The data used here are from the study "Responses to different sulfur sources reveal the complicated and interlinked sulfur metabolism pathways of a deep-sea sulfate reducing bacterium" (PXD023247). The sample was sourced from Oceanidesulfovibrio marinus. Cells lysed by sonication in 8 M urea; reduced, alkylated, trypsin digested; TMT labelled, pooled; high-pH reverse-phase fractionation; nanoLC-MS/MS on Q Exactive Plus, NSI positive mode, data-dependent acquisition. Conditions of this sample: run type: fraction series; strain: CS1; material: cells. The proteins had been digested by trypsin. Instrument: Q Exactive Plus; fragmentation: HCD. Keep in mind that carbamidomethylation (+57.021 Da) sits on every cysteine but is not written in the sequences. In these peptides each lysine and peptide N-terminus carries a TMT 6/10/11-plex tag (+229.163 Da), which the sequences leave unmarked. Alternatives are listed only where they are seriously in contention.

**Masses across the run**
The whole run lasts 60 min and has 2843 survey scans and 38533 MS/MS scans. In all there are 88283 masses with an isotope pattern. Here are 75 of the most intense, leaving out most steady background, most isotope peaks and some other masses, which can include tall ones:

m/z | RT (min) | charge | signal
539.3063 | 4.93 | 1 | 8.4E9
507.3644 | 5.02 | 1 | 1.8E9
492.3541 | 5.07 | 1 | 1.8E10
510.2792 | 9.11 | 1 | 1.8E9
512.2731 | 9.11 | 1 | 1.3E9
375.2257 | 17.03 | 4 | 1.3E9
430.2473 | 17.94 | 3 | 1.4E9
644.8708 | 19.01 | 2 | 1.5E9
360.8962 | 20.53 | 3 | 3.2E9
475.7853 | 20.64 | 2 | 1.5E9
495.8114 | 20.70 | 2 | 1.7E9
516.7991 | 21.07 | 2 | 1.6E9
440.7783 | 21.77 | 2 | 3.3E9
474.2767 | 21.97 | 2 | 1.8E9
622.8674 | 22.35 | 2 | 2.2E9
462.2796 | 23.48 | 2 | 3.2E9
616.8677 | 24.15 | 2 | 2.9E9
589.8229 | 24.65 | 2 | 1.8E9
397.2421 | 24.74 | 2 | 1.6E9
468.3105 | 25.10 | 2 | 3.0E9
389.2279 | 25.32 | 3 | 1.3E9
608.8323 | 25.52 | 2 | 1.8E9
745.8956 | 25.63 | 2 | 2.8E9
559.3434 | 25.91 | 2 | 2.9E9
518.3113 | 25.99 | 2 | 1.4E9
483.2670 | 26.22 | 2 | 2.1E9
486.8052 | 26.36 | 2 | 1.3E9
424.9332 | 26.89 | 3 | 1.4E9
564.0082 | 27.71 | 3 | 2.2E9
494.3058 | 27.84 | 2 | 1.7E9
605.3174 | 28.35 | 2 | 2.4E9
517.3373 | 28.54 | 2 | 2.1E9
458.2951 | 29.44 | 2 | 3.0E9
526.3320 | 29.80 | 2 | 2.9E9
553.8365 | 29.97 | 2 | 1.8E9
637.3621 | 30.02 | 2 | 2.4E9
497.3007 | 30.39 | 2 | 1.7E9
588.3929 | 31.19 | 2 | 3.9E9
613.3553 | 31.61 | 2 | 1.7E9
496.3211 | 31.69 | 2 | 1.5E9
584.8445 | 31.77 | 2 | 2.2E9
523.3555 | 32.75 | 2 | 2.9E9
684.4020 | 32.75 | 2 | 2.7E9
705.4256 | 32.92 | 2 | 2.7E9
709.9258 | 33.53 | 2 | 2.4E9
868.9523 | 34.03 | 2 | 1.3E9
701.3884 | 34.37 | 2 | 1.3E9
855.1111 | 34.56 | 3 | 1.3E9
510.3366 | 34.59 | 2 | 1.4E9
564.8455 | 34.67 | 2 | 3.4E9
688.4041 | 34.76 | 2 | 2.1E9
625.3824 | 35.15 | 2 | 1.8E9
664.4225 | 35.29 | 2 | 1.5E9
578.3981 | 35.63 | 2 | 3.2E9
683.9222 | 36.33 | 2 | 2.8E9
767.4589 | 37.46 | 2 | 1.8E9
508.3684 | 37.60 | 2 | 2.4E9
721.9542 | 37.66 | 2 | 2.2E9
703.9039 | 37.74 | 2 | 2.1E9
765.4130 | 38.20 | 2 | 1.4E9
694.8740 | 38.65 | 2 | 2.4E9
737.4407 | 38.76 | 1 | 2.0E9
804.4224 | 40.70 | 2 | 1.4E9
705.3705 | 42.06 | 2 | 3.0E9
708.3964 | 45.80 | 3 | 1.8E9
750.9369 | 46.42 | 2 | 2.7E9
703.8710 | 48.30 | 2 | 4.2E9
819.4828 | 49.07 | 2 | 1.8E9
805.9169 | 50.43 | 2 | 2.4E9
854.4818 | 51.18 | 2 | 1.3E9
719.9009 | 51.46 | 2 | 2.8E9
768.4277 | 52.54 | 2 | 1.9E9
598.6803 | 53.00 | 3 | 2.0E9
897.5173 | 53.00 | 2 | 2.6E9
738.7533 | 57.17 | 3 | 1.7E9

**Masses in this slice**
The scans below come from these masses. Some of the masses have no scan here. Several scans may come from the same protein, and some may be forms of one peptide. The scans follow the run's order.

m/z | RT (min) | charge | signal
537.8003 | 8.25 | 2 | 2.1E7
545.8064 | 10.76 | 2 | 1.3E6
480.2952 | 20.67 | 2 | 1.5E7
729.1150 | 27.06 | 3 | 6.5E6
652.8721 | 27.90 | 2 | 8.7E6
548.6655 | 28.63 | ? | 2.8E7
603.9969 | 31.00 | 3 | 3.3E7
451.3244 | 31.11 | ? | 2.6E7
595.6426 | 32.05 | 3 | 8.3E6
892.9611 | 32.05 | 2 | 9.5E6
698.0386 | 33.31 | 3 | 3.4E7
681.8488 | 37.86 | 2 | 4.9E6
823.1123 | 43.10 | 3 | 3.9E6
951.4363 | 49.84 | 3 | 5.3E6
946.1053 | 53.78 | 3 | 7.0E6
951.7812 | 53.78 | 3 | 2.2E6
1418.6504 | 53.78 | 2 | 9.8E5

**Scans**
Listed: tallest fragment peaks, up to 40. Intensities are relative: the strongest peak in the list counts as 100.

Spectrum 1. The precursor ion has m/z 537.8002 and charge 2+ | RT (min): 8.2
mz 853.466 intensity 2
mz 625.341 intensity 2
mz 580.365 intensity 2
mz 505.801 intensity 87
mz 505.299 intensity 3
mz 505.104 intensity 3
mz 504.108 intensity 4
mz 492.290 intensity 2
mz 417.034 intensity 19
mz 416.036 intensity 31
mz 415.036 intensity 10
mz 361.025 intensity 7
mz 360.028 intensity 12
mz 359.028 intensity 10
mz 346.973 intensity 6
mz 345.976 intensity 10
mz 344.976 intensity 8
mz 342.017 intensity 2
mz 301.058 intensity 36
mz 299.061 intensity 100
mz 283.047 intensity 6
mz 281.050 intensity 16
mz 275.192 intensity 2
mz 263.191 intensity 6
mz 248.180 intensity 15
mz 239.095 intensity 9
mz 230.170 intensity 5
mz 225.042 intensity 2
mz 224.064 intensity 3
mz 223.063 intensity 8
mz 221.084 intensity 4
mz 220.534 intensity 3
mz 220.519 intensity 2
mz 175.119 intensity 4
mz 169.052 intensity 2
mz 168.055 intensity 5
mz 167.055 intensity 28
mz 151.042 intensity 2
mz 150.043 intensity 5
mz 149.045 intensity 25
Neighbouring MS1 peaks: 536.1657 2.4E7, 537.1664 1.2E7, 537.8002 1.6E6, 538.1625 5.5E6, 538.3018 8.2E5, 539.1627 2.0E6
Proposed peptide: none found

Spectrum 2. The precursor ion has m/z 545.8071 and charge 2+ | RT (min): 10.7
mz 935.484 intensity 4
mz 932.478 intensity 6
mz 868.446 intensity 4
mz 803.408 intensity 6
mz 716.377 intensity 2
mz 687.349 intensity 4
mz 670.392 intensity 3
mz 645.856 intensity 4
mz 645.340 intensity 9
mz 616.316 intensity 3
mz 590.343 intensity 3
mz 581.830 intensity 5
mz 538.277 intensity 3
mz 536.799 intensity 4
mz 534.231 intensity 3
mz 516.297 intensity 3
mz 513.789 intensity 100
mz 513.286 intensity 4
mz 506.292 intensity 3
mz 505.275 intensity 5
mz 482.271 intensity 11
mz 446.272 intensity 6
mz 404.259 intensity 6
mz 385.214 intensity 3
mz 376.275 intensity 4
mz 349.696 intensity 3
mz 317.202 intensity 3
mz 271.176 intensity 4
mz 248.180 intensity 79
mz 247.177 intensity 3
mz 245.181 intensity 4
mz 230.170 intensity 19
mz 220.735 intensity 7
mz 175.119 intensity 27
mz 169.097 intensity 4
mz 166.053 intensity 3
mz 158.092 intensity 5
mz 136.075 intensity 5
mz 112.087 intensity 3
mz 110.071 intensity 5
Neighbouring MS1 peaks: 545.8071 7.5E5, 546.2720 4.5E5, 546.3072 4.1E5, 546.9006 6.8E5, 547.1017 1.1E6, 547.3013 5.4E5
Proposed peptide: SAQEASLR, 99%
Source protein: GTPase HflX (hflX, A0ABX6NIN2)
Explained peaks: 175.12 is y1, 230.17 is intact tag, 645.34 is b4, 803.41 is b6, 446.27 is y4, 158.09 is y1-NH3, 536.80 is p-H2O^2, 271.18 is y2-NH3, 516.30 is b3, 317.20 is b1, 112.09 is imm(R-NH3), 716.38 is b5

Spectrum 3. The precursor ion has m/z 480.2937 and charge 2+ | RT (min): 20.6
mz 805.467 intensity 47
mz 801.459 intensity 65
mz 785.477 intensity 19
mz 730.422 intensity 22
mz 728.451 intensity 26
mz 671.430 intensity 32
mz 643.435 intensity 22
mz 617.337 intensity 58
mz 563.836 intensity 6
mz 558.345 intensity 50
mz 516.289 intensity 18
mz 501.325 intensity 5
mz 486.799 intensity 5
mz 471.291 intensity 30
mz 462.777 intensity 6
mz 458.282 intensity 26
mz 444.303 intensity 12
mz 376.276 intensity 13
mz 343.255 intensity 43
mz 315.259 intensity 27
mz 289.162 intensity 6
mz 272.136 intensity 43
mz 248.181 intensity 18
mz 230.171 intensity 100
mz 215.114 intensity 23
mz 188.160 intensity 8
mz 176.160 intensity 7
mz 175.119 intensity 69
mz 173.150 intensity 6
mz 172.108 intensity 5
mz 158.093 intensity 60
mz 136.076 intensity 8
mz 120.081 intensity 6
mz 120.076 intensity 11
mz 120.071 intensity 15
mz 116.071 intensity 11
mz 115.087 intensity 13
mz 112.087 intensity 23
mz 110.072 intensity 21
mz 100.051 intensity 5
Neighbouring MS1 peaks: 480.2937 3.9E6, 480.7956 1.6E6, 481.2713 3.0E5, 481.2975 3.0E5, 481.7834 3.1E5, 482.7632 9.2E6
Proposed peptide: LTGGIGGR, 90%
Source protein: GTPase HflX (hflX, A0ABX6NIN2)
Explained peaks: 230.17 is intact tag, 175.12 is y1, 158.09 is y1-NH3, 617.34 is y7, 558.35 is b4, 272.14 is y3-NH3, 343.26 is b1, 671.43 is b5, 471.29 is p-H2O^2, 315.26 is a1, 728.45 is b6, 215.11 is y2-NH3, 112.09 is imm(R-NH3), 643.44 is a5, 785.48 is b7, 516.29 is y6, 444.30 is b2, 289.16 is y3, 501.33 is b3

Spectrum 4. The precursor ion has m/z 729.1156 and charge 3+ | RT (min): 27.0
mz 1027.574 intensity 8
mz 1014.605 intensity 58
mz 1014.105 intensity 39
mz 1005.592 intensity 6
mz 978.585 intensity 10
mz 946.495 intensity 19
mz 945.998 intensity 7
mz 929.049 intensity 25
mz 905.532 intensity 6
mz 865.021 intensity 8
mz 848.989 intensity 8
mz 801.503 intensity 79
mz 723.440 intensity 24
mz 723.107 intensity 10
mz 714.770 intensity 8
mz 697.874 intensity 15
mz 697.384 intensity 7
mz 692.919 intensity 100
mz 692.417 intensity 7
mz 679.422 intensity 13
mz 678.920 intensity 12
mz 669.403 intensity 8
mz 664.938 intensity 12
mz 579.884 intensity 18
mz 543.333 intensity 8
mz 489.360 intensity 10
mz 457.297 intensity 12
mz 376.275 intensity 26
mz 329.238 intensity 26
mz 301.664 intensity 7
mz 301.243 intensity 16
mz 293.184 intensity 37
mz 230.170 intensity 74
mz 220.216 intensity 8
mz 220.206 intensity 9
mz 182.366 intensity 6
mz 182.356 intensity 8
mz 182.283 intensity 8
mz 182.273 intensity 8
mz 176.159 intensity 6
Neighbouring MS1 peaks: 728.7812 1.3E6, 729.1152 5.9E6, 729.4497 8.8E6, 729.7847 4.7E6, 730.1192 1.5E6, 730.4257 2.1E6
Proposed peptide: VQGNTQGLKPSQLK, 99%
Source protein: GTPase HflX (hflX, A0ABX6NIN2)
Explained peaks: 692.92 is b9^2, 801.50 is y5, 230.17 is intact tag, 329.24 is b1, 376.28 is y1, 929.05 is y13^2, 723.44 is p-NH3^3, 579.88 is y6^2, 301.24 is a1, 457.30 is b2, 664.94 is y8^2, 723.11 is p-H2O^3, 489.36 is y2, 1027.57 is b8, 865.02 is y12^2, 848.99 is b12^2, 905.53 is b13^2

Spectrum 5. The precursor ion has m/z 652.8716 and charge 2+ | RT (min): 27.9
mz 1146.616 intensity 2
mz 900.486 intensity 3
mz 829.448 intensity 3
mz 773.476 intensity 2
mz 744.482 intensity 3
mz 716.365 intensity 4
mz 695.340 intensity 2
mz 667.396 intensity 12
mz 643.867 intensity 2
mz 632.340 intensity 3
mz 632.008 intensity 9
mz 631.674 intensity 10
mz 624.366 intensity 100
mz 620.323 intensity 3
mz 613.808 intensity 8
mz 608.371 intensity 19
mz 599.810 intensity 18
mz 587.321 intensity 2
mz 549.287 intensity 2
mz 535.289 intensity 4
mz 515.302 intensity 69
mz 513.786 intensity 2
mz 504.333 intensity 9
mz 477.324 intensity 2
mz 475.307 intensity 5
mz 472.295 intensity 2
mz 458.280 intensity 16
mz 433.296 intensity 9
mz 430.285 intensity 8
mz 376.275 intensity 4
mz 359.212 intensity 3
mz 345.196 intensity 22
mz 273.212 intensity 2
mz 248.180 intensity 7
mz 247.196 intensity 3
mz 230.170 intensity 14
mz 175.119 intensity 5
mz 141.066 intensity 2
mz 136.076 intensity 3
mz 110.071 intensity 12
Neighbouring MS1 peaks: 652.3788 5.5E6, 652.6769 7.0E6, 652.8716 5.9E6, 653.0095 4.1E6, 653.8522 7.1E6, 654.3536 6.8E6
Proposed peptide: ELAALSASTGR, 90%
Source protein: GTPase HflX (hflX, A0ABX6NIN2)
Explained peaks: 230.17 is intact tag, 175.12 is y1, 359.21 is b1, 643.87 is p-H2O^2, 472.30 is b2

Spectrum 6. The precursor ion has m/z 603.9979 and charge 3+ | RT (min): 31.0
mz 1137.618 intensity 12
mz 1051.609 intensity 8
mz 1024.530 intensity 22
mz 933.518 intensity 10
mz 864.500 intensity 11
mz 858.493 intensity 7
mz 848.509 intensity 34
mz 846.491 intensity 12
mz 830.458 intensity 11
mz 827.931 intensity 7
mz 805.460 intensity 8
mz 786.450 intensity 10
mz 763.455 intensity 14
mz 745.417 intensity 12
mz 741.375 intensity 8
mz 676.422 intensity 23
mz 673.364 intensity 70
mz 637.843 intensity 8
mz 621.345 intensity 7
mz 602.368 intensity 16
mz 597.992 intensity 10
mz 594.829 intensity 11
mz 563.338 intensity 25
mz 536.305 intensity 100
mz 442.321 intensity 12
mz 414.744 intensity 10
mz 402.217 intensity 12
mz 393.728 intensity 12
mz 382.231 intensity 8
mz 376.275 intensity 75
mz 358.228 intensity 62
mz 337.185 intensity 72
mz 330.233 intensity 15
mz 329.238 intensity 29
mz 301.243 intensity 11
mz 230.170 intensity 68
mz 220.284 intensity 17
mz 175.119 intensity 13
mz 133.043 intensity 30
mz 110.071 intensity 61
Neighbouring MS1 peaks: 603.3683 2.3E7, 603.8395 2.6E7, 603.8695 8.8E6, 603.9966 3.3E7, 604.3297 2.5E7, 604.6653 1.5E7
Proposed peptide: VYALSTCIHCK, 99%
Source protein: Glutaredoxin family protein (DQK91_14915, A0A6P1ZF32)
Explained peaks: 536.31 is y2, 376.28 is y1, 337.19 is y3^2, 673.36 is y3, 230.17 is intact tag, 110.07 is imm(H), 133.04 is imm(C(cam)), 329.24 is b1, 563.34 is b3, 676.42 is b4, 1024.53 is b7, 763.46 is b5, 846.49 is b6-H2O, 393.73 is y4^2, 1137.62 is b8, 864.50 is b6, 301.24 is a1, 786.45 is y4, 597.99 is p-H2O^3, 741.38 is y10^2, 637.84 is b9^2

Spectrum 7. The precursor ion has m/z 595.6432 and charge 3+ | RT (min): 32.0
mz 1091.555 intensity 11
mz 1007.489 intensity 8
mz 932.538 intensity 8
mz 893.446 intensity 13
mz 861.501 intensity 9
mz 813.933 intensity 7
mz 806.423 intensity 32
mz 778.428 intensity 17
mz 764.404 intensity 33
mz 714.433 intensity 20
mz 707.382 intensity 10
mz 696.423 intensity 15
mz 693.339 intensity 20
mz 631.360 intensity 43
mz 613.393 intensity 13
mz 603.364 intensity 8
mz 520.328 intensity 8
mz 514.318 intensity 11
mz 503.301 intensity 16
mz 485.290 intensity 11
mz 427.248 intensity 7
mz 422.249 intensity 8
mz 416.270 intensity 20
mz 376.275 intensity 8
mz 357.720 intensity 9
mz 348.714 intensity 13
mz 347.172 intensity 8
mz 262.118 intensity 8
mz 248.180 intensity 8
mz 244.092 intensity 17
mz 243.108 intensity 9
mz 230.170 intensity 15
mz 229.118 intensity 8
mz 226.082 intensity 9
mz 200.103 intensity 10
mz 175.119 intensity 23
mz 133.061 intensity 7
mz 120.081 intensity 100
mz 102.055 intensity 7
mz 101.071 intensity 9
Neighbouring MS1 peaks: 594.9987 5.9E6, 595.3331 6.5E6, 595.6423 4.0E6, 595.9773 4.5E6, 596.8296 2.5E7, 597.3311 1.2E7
Proposed peptide: SVSQFNEGGNTFIR, 99%
Source protein: Uncharacterized protein (E8L03_20215, A0ABX6NLU4)
Explained peaks: 120.08 is imm(F), 631.36 is b4, 764.40 is y7, 175.12 is y1, 416.27 is b2, 244.09 is internal NE, 778.43 is b5, 503.30 is b3, 230.17 is intact tag, 893.45 is y8, 485.29 is b3-H2O, 707.38 is y6, 226.08 is internal NE-H2O, 101.07 is imm(Q), 603.36 is a4, 1007.49 is y9, 262.12 is internal FN, 102.06 is imm(E)

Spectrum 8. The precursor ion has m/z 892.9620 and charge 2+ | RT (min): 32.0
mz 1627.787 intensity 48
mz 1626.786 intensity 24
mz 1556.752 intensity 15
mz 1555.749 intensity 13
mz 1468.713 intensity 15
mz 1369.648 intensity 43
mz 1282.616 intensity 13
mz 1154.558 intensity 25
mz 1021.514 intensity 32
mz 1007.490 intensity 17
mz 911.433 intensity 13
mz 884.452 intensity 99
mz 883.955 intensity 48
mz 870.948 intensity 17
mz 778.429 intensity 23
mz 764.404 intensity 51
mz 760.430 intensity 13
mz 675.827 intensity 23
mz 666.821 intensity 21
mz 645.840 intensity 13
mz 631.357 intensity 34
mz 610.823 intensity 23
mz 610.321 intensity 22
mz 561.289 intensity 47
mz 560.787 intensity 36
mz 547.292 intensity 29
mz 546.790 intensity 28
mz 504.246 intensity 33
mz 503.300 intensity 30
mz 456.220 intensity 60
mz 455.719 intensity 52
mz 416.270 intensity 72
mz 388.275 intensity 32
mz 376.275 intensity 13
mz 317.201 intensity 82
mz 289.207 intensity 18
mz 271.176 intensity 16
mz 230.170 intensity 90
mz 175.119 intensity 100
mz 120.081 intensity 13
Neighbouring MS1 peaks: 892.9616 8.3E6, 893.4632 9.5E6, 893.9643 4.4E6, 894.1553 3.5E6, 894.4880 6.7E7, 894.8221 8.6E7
Same neutral mass as scan 7, at another charge and at about the same time. Shared peaks include scan 7's b2, b3, b4, b5, y1, y7 and y9.
Proposed peptide: SVSQFNEGGNTFIR, 99%
Source protein: Uncharacterized protein (E8L03_20215, A0ABX6NLU4)
Explained peaks: 175.12 is y1, 884.45 is p-NH3^2, 230.17 is intact tag, 317.20 is b1, 416.27 is b2, 764.40 is y7, 883.96 is p-H2O^2, 1369.65 is y12, 631.36 is b4, 504.25 is y9^2, 1021.51 is b7, 388.28 is a2, 503.30 is b3, 1154.56 is y10, 778.43 is b5, 289.21 is a1, 1007.49 is y9, 271.18 is y2-NH3, 1468.71 is y13, 1282.62 is y11, 120.08 is imm(F)

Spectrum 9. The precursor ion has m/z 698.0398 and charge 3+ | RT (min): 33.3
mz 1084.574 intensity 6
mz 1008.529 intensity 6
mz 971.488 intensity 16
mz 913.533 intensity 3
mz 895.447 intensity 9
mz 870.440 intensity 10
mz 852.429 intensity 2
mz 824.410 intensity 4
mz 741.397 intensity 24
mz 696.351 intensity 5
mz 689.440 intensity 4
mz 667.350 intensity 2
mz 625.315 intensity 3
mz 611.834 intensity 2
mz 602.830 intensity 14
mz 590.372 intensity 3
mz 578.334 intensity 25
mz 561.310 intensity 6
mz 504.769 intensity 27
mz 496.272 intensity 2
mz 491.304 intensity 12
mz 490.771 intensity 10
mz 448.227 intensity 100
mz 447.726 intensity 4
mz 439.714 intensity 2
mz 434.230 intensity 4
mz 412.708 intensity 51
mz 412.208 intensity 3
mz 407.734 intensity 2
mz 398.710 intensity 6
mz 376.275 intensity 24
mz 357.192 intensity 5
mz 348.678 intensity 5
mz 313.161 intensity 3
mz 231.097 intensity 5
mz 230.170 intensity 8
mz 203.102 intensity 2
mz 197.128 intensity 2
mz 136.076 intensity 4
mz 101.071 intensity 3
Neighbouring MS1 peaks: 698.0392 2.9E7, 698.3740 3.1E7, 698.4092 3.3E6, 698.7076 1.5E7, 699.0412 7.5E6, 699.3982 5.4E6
Proposed peptide: EHEAQALLTEYSDK, 99%
Source protein: Dipeptidase (E8L03_11775, A0ABX6NG20)
Explained peaks: 448.23 is b6^2, 412.71 is b5^2, 504.77 is b7^2, 578.33 is y3, 376.28 is y1, 741.40 is y4, 971.49 is y6, 602.83 is b9-H2O^2, 491.30 is y2, 870.44 is y5, 895.45 is b6, 230.17 is intact tag, 1008.53 is b7, 1084.57 is y7, 561.31 is b8^2, 696.35 is b4, 231.10 is internal TE, 348.68 is b4^2, 824.41 is b5, 136.08 is imm(Y), 313.16 is b3^2, 625.32 is b3, 101.07 is imm(Q), 439.71 is b6-NH3^2, 667.35 is b10-H2O^2, 496.27 is b2, 852.43 is y5-H2O, 611.83 is b9^2, 203.10 is internal TE-CO

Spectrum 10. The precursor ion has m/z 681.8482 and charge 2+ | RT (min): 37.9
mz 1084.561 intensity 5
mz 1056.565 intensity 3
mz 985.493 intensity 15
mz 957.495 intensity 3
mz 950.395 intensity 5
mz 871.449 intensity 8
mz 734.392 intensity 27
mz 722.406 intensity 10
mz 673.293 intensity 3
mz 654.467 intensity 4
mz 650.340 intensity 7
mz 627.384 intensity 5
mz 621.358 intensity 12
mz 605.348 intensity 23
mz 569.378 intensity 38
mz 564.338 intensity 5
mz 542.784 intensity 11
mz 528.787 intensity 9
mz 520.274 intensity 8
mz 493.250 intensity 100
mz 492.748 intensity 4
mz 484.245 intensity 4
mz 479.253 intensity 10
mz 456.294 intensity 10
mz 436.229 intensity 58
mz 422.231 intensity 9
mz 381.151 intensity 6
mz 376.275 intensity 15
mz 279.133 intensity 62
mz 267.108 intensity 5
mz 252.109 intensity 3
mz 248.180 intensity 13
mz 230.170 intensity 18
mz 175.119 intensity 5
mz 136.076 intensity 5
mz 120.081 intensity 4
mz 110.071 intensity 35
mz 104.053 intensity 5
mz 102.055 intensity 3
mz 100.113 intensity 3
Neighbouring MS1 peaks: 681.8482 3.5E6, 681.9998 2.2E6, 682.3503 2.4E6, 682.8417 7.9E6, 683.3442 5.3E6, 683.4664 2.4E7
Proposed peptide: FLDEHNVPY, 95%
Source protein: Glutaredoxin family protein (DQK91_14915, A0A6P1ZF32)
Explained peaks: 493.25 is b6^2, 279.13 is y2, 436.23 is b5^2, 110.07 is imm(H), 734.39 is b4, 605.35 is b3, 230.17 is intact tag, 985.49 is b6, 542.78 is b7^2, 871.45 is b5, 381.15 is internal EHN, 1084.56 is b7, 136.08 is imm(Y), 267.11 is internal EH, 484.25 is b6-H2O^2, 120.08 is imm(F), 1056.57 is a7, 102.06 is imm(E), 252.11 is internal HN, 957.50 is a6

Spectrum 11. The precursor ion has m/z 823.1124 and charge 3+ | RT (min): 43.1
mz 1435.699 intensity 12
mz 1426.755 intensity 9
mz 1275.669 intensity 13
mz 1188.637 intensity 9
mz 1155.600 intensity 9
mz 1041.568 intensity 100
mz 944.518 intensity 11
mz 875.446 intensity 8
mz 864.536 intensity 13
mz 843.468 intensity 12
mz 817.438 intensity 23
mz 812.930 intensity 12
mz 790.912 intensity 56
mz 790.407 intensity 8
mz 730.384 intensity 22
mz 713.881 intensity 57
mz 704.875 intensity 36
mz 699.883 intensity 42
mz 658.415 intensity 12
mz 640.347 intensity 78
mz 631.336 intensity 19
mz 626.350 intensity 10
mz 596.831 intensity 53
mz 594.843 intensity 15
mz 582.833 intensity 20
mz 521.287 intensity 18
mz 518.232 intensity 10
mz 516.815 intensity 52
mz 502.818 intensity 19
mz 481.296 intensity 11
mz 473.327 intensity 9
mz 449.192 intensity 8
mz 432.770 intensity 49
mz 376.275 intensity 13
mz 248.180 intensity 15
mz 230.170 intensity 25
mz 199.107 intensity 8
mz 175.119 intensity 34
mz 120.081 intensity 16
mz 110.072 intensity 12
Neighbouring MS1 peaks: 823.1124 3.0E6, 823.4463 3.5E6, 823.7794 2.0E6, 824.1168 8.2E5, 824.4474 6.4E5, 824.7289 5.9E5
Proposed peptide: KYNPACSFPTIVLNGGDR, 99%
Source protein: Glutaredoxin family protein (DQK91_14915, A0A6P1ZF32)
Explained peaks: 1041.57 is y10, 640.35 is b7^2, 713.88 is b8^2, 596.83 is b6^2, 516.82 is b5^2, 432.77 is b3^2, 704.88 is b8-H2O^2, 175.12 is y1, 230.17 is intact tag, 817.44 is p-NH3^3, 730.38 is y7, 631.34 is b7-H2O^2, 521.29 is y10^2, 120.08 is imm(F), 1275.67 is y12, 864.54 is b3, 812.93 is b10^2, 1435.70 is y13, 843.47 is y8, 944.52 is y9, 481.30 is b4^2, 518.23 is y5, 1426.76 is b8, 1188.64 is y11, 199.11 is internal PT

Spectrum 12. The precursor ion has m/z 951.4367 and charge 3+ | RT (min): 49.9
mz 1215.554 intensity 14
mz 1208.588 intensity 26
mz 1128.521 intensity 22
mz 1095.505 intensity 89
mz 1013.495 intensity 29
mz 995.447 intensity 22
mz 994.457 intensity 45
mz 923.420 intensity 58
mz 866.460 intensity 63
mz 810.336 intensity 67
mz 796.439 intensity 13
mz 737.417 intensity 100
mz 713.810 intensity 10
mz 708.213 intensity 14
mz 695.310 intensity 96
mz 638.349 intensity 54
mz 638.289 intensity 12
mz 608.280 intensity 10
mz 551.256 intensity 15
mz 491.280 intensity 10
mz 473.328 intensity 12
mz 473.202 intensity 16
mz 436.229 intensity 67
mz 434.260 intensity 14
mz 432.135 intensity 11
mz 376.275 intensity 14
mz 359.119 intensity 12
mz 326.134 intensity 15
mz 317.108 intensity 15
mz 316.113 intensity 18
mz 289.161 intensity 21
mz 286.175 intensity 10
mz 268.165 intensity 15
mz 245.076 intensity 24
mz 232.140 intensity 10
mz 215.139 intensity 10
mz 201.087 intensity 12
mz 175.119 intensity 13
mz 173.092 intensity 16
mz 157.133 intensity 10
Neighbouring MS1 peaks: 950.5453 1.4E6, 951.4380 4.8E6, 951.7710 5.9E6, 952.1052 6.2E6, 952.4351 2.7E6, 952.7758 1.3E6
Proposed peptide: GFGFVEM[Oxidation]DSGGDEAITALDGSDFGGR, 99%
Source protein: RNA-binding protein (DQK91_14255, A0A6P1ZE90)
Explained peaks: 737.42 is b5, 695.31 is y7, 1095.51 is y11, 436.23 is y4, 810.34 is y8, 866.46 is b6, 923.42 is y9, 638.35 is b4, 994.46 is y10, 1013.50 is b7, 1208.59 is y12, 245.08 is internal DE, 1128.52 is b8, 289.16 is y3, 316.11 is internal DEA, 173.09 is internal TA, 551.26 is y5, 317.11 is internal DSGG, 268.17 is internal AIT-H2O, 1215.55 is b9, 434.26 is b2, 175.12 is y1, 201.09 is internal EA, 638.29 is y6, 359.12 is internal GGDE, 491.28 is b3, 232.14 is y2, 286.18 is internal AIT, 215.14 is internal IT

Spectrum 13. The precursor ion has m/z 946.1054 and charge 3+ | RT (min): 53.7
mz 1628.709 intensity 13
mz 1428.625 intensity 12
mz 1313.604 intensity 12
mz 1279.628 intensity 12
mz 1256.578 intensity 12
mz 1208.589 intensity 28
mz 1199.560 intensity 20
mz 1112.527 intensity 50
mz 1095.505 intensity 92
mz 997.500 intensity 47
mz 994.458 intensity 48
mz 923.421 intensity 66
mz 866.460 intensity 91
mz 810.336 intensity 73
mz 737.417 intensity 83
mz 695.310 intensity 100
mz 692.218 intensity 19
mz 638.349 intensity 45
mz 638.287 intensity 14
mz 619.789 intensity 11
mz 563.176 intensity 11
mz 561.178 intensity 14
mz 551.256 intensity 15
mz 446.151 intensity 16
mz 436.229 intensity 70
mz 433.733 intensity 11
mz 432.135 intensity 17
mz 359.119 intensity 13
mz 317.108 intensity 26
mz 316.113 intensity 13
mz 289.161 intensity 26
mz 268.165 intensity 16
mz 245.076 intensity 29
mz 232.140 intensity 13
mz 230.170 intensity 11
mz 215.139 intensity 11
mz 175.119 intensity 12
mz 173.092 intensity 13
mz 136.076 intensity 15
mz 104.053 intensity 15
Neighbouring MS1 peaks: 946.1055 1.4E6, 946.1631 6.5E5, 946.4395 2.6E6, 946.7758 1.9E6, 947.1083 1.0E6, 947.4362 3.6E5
Compared with scan 12, the neutral mass is about 15.99 Da lighter. The peaks in common include that scan's y5, y6, y7, y8, y9, y10, y11 and y12. Moved by the same mass: scan 12's b7 to 997.50, b8 to 1112.53, b9 to 1199.56.
Proposed peptide: GFGFVEMDSGGDEAITALDGSDFGGR, 99%
Source protein: RNA-binding protein (DQK91_14255, A0A6P1ZE90)
Explained peaks: 695.31 is y7, 1095.51 is y11, 866.46 is b6, 737.42 is b5, 810.34 is y8, 436.23 is y4, 923.42 is y9, 1112.53 is b8, 994.46 is y10, 997.50 is b7, 638.35 is b4, 245.08 is internal DE, 1208.59 is y12, 317.11 is internal DSGG, 289.16 is y3, 1199.56 is b9, 551.26 is y5, 104.05 is imm(M), 638.29 is y6, 173.09 is internal TA, 316.11 is internal DEA, 1628.71 is b14, 232.14 is y2, 359.12 is internal GGDE, 1256.58 is b10, 175.12 is y1, 1279.63 is y13, 1428.63 is b12, 1313.60 is b11, 215.14 is internal IT, 230.17 is intact tag

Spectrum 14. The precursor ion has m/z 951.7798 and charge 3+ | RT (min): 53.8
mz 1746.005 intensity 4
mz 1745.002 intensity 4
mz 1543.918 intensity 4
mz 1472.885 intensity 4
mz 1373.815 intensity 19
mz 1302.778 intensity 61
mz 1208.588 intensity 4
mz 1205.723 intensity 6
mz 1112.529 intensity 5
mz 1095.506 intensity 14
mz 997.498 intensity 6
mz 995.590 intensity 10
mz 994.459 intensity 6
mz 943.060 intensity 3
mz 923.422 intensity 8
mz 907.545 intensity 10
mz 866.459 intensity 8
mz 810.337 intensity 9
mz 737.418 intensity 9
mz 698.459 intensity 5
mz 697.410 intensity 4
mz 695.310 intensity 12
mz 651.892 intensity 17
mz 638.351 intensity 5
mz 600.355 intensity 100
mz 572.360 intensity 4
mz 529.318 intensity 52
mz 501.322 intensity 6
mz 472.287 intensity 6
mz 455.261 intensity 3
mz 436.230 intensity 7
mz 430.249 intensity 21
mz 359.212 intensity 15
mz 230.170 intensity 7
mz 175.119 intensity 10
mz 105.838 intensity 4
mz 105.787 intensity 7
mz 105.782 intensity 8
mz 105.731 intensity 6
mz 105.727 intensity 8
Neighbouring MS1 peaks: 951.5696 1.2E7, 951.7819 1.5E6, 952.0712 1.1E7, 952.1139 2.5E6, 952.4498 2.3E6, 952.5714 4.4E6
Proposed peptide: GFGFVEM[Oxidation]DSGGDEAITALDGSDFGGR at M+1, 90%
Source protein: RNA-binding protein (DQK91_14255, A0A6P1ZE90)
Explained peaks: 1095.51 is y11, 695.31 is y7, 175.12 is y1, 810.34 is y8, 737.42 is b5, 866.46 is b6, 923.42 is y9, 436.23 is y4, 230.17 is intact tag, 994.46 is y10, 638.35 is b4, 1208.59 is y12

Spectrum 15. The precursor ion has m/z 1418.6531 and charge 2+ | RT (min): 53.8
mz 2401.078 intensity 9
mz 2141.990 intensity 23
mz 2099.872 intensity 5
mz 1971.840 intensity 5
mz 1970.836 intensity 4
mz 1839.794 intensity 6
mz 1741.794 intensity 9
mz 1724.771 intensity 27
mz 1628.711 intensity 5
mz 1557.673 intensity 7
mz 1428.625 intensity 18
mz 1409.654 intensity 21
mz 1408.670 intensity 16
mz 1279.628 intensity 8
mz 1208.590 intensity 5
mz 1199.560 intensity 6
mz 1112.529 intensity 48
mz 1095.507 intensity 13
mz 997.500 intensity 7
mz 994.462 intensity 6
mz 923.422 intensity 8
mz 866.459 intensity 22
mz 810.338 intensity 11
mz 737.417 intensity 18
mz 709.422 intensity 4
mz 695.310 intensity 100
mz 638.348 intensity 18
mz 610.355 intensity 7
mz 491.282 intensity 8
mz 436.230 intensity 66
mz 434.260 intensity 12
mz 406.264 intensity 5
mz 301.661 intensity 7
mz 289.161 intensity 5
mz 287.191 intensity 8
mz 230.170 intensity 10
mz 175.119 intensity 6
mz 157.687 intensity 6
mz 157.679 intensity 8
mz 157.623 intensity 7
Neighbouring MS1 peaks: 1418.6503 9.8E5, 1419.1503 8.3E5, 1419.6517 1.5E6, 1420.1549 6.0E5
Same neutral mass as scan 13, in a different charge state and at about the same time. Shared peaks include scan 13's y4, y7, y8, y9, y10, y11, y12 and y13.
Proposed peptide: GFGFVEMDSGGDEAITALDGSDFGGR, 99%
Source protein: RNA-binding protein (DQK91_14255, A0A6P1ZE90)
Explained peaks: 695.31 is y7, 436.23 is y4, 1112.53 is b8, 1724.77 is y18, 2141.99 is b19, 866.46 is b6, 1409.65 is p-H2O^2, 638.35 is b4, 737.42 is b5, 1428.63 is b12, 1408.67 is y14, 1095.51 is y11, 434.26 is b2, 810.34 is y8, 230.17 is intact tag, 2401.08 is b22, 1741.79 is b15, 1279.63 is y13, 491.28 is b3, 923.42 is y9, 287.19 is b1, 997.50 is b7, 610.36 is a4, 1557.67 is b13, 994.46 is y10, 1199.56 is b9, 1839.79 is y19, 175.12 is y1, 1971.84 is y20 isotope, 406.26 is a2, 2099.87 is y21, 1208.59 is y12, 1628.71 is b14, 289.16 is y3, 709.42 is a5, 1970.84 is y20

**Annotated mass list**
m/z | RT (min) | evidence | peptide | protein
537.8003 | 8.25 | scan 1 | unlabelled | -
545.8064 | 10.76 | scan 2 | SAQEASLR | hflX
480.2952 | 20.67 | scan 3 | LTGGIGGR | hflX
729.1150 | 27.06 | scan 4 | VQGNTQGLKPSQLK | hflX
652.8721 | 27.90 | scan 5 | ELAALSASTGR | hflX
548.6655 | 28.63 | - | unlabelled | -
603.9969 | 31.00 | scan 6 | VYALSTCIHCK | Glutaredoxin family protein (A0A6P1ZF32)
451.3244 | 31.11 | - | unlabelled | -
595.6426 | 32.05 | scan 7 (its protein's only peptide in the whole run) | SVSQFNEGGNTFIR | Uncharacterized protein (A0ABX6NLU4) (rests on one peptide)
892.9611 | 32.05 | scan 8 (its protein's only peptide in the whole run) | SVSQFNEGGNTFIR | Uncharacterized protein (A0ABX6NLU4) (rests on one peptide)
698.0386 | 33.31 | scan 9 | EHEAQALLTEYSDK | Dipeptidase (A0ABX6NG20)
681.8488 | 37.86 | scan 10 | FLDEHNVPY | Glutaredoxin family protein (A0A6P1ZF32)
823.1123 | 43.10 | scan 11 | KYNPACSFPTIVLNGGDR | Glutaredoxin family protein (A0A6P1ZF32)
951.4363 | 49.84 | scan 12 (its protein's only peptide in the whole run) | GFGFVEM[Oxidation]DSGGDEAITALDGSDFGGR | RNA-binding protein (A0A6P1ZE90) (rests on one peptide)
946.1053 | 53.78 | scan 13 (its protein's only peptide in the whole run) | GFGFVEMDSGGDEAITALDGSDFGGR | RNA-binding protein (A0A6P1ZE90) (rests on one peptide)
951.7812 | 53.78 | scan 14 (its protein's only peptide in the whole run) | GFGFVEM[Oxidation]DSGGDEAITALDGSDFGGR at M+1 | RNA-binding protein (A0A6P1ZE90) (rests on one peptide)
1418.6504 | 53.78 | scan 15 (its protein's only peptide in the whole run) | GFGFVEMDSGGDEAITALDGSDFGGR | RNA-binding protein (A0A6P1ZE90) (rests on one peptide)

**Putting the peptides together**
- Scans 2, 3, 4 and 5: 4 peptides of GTPase HflX (hflX, A0ABX6NIN2). These scans cover residues 15-28, 51-61, 231-238 and 356-363 of its 579 residues.
- Scans 6, 10 and 11: 3 peptides of Glutaredoxin family protein (DQK91_14915, A0A6P1ZF32). These scans cover residues 14-24, 29-37 and 59-76 of its 92 residues.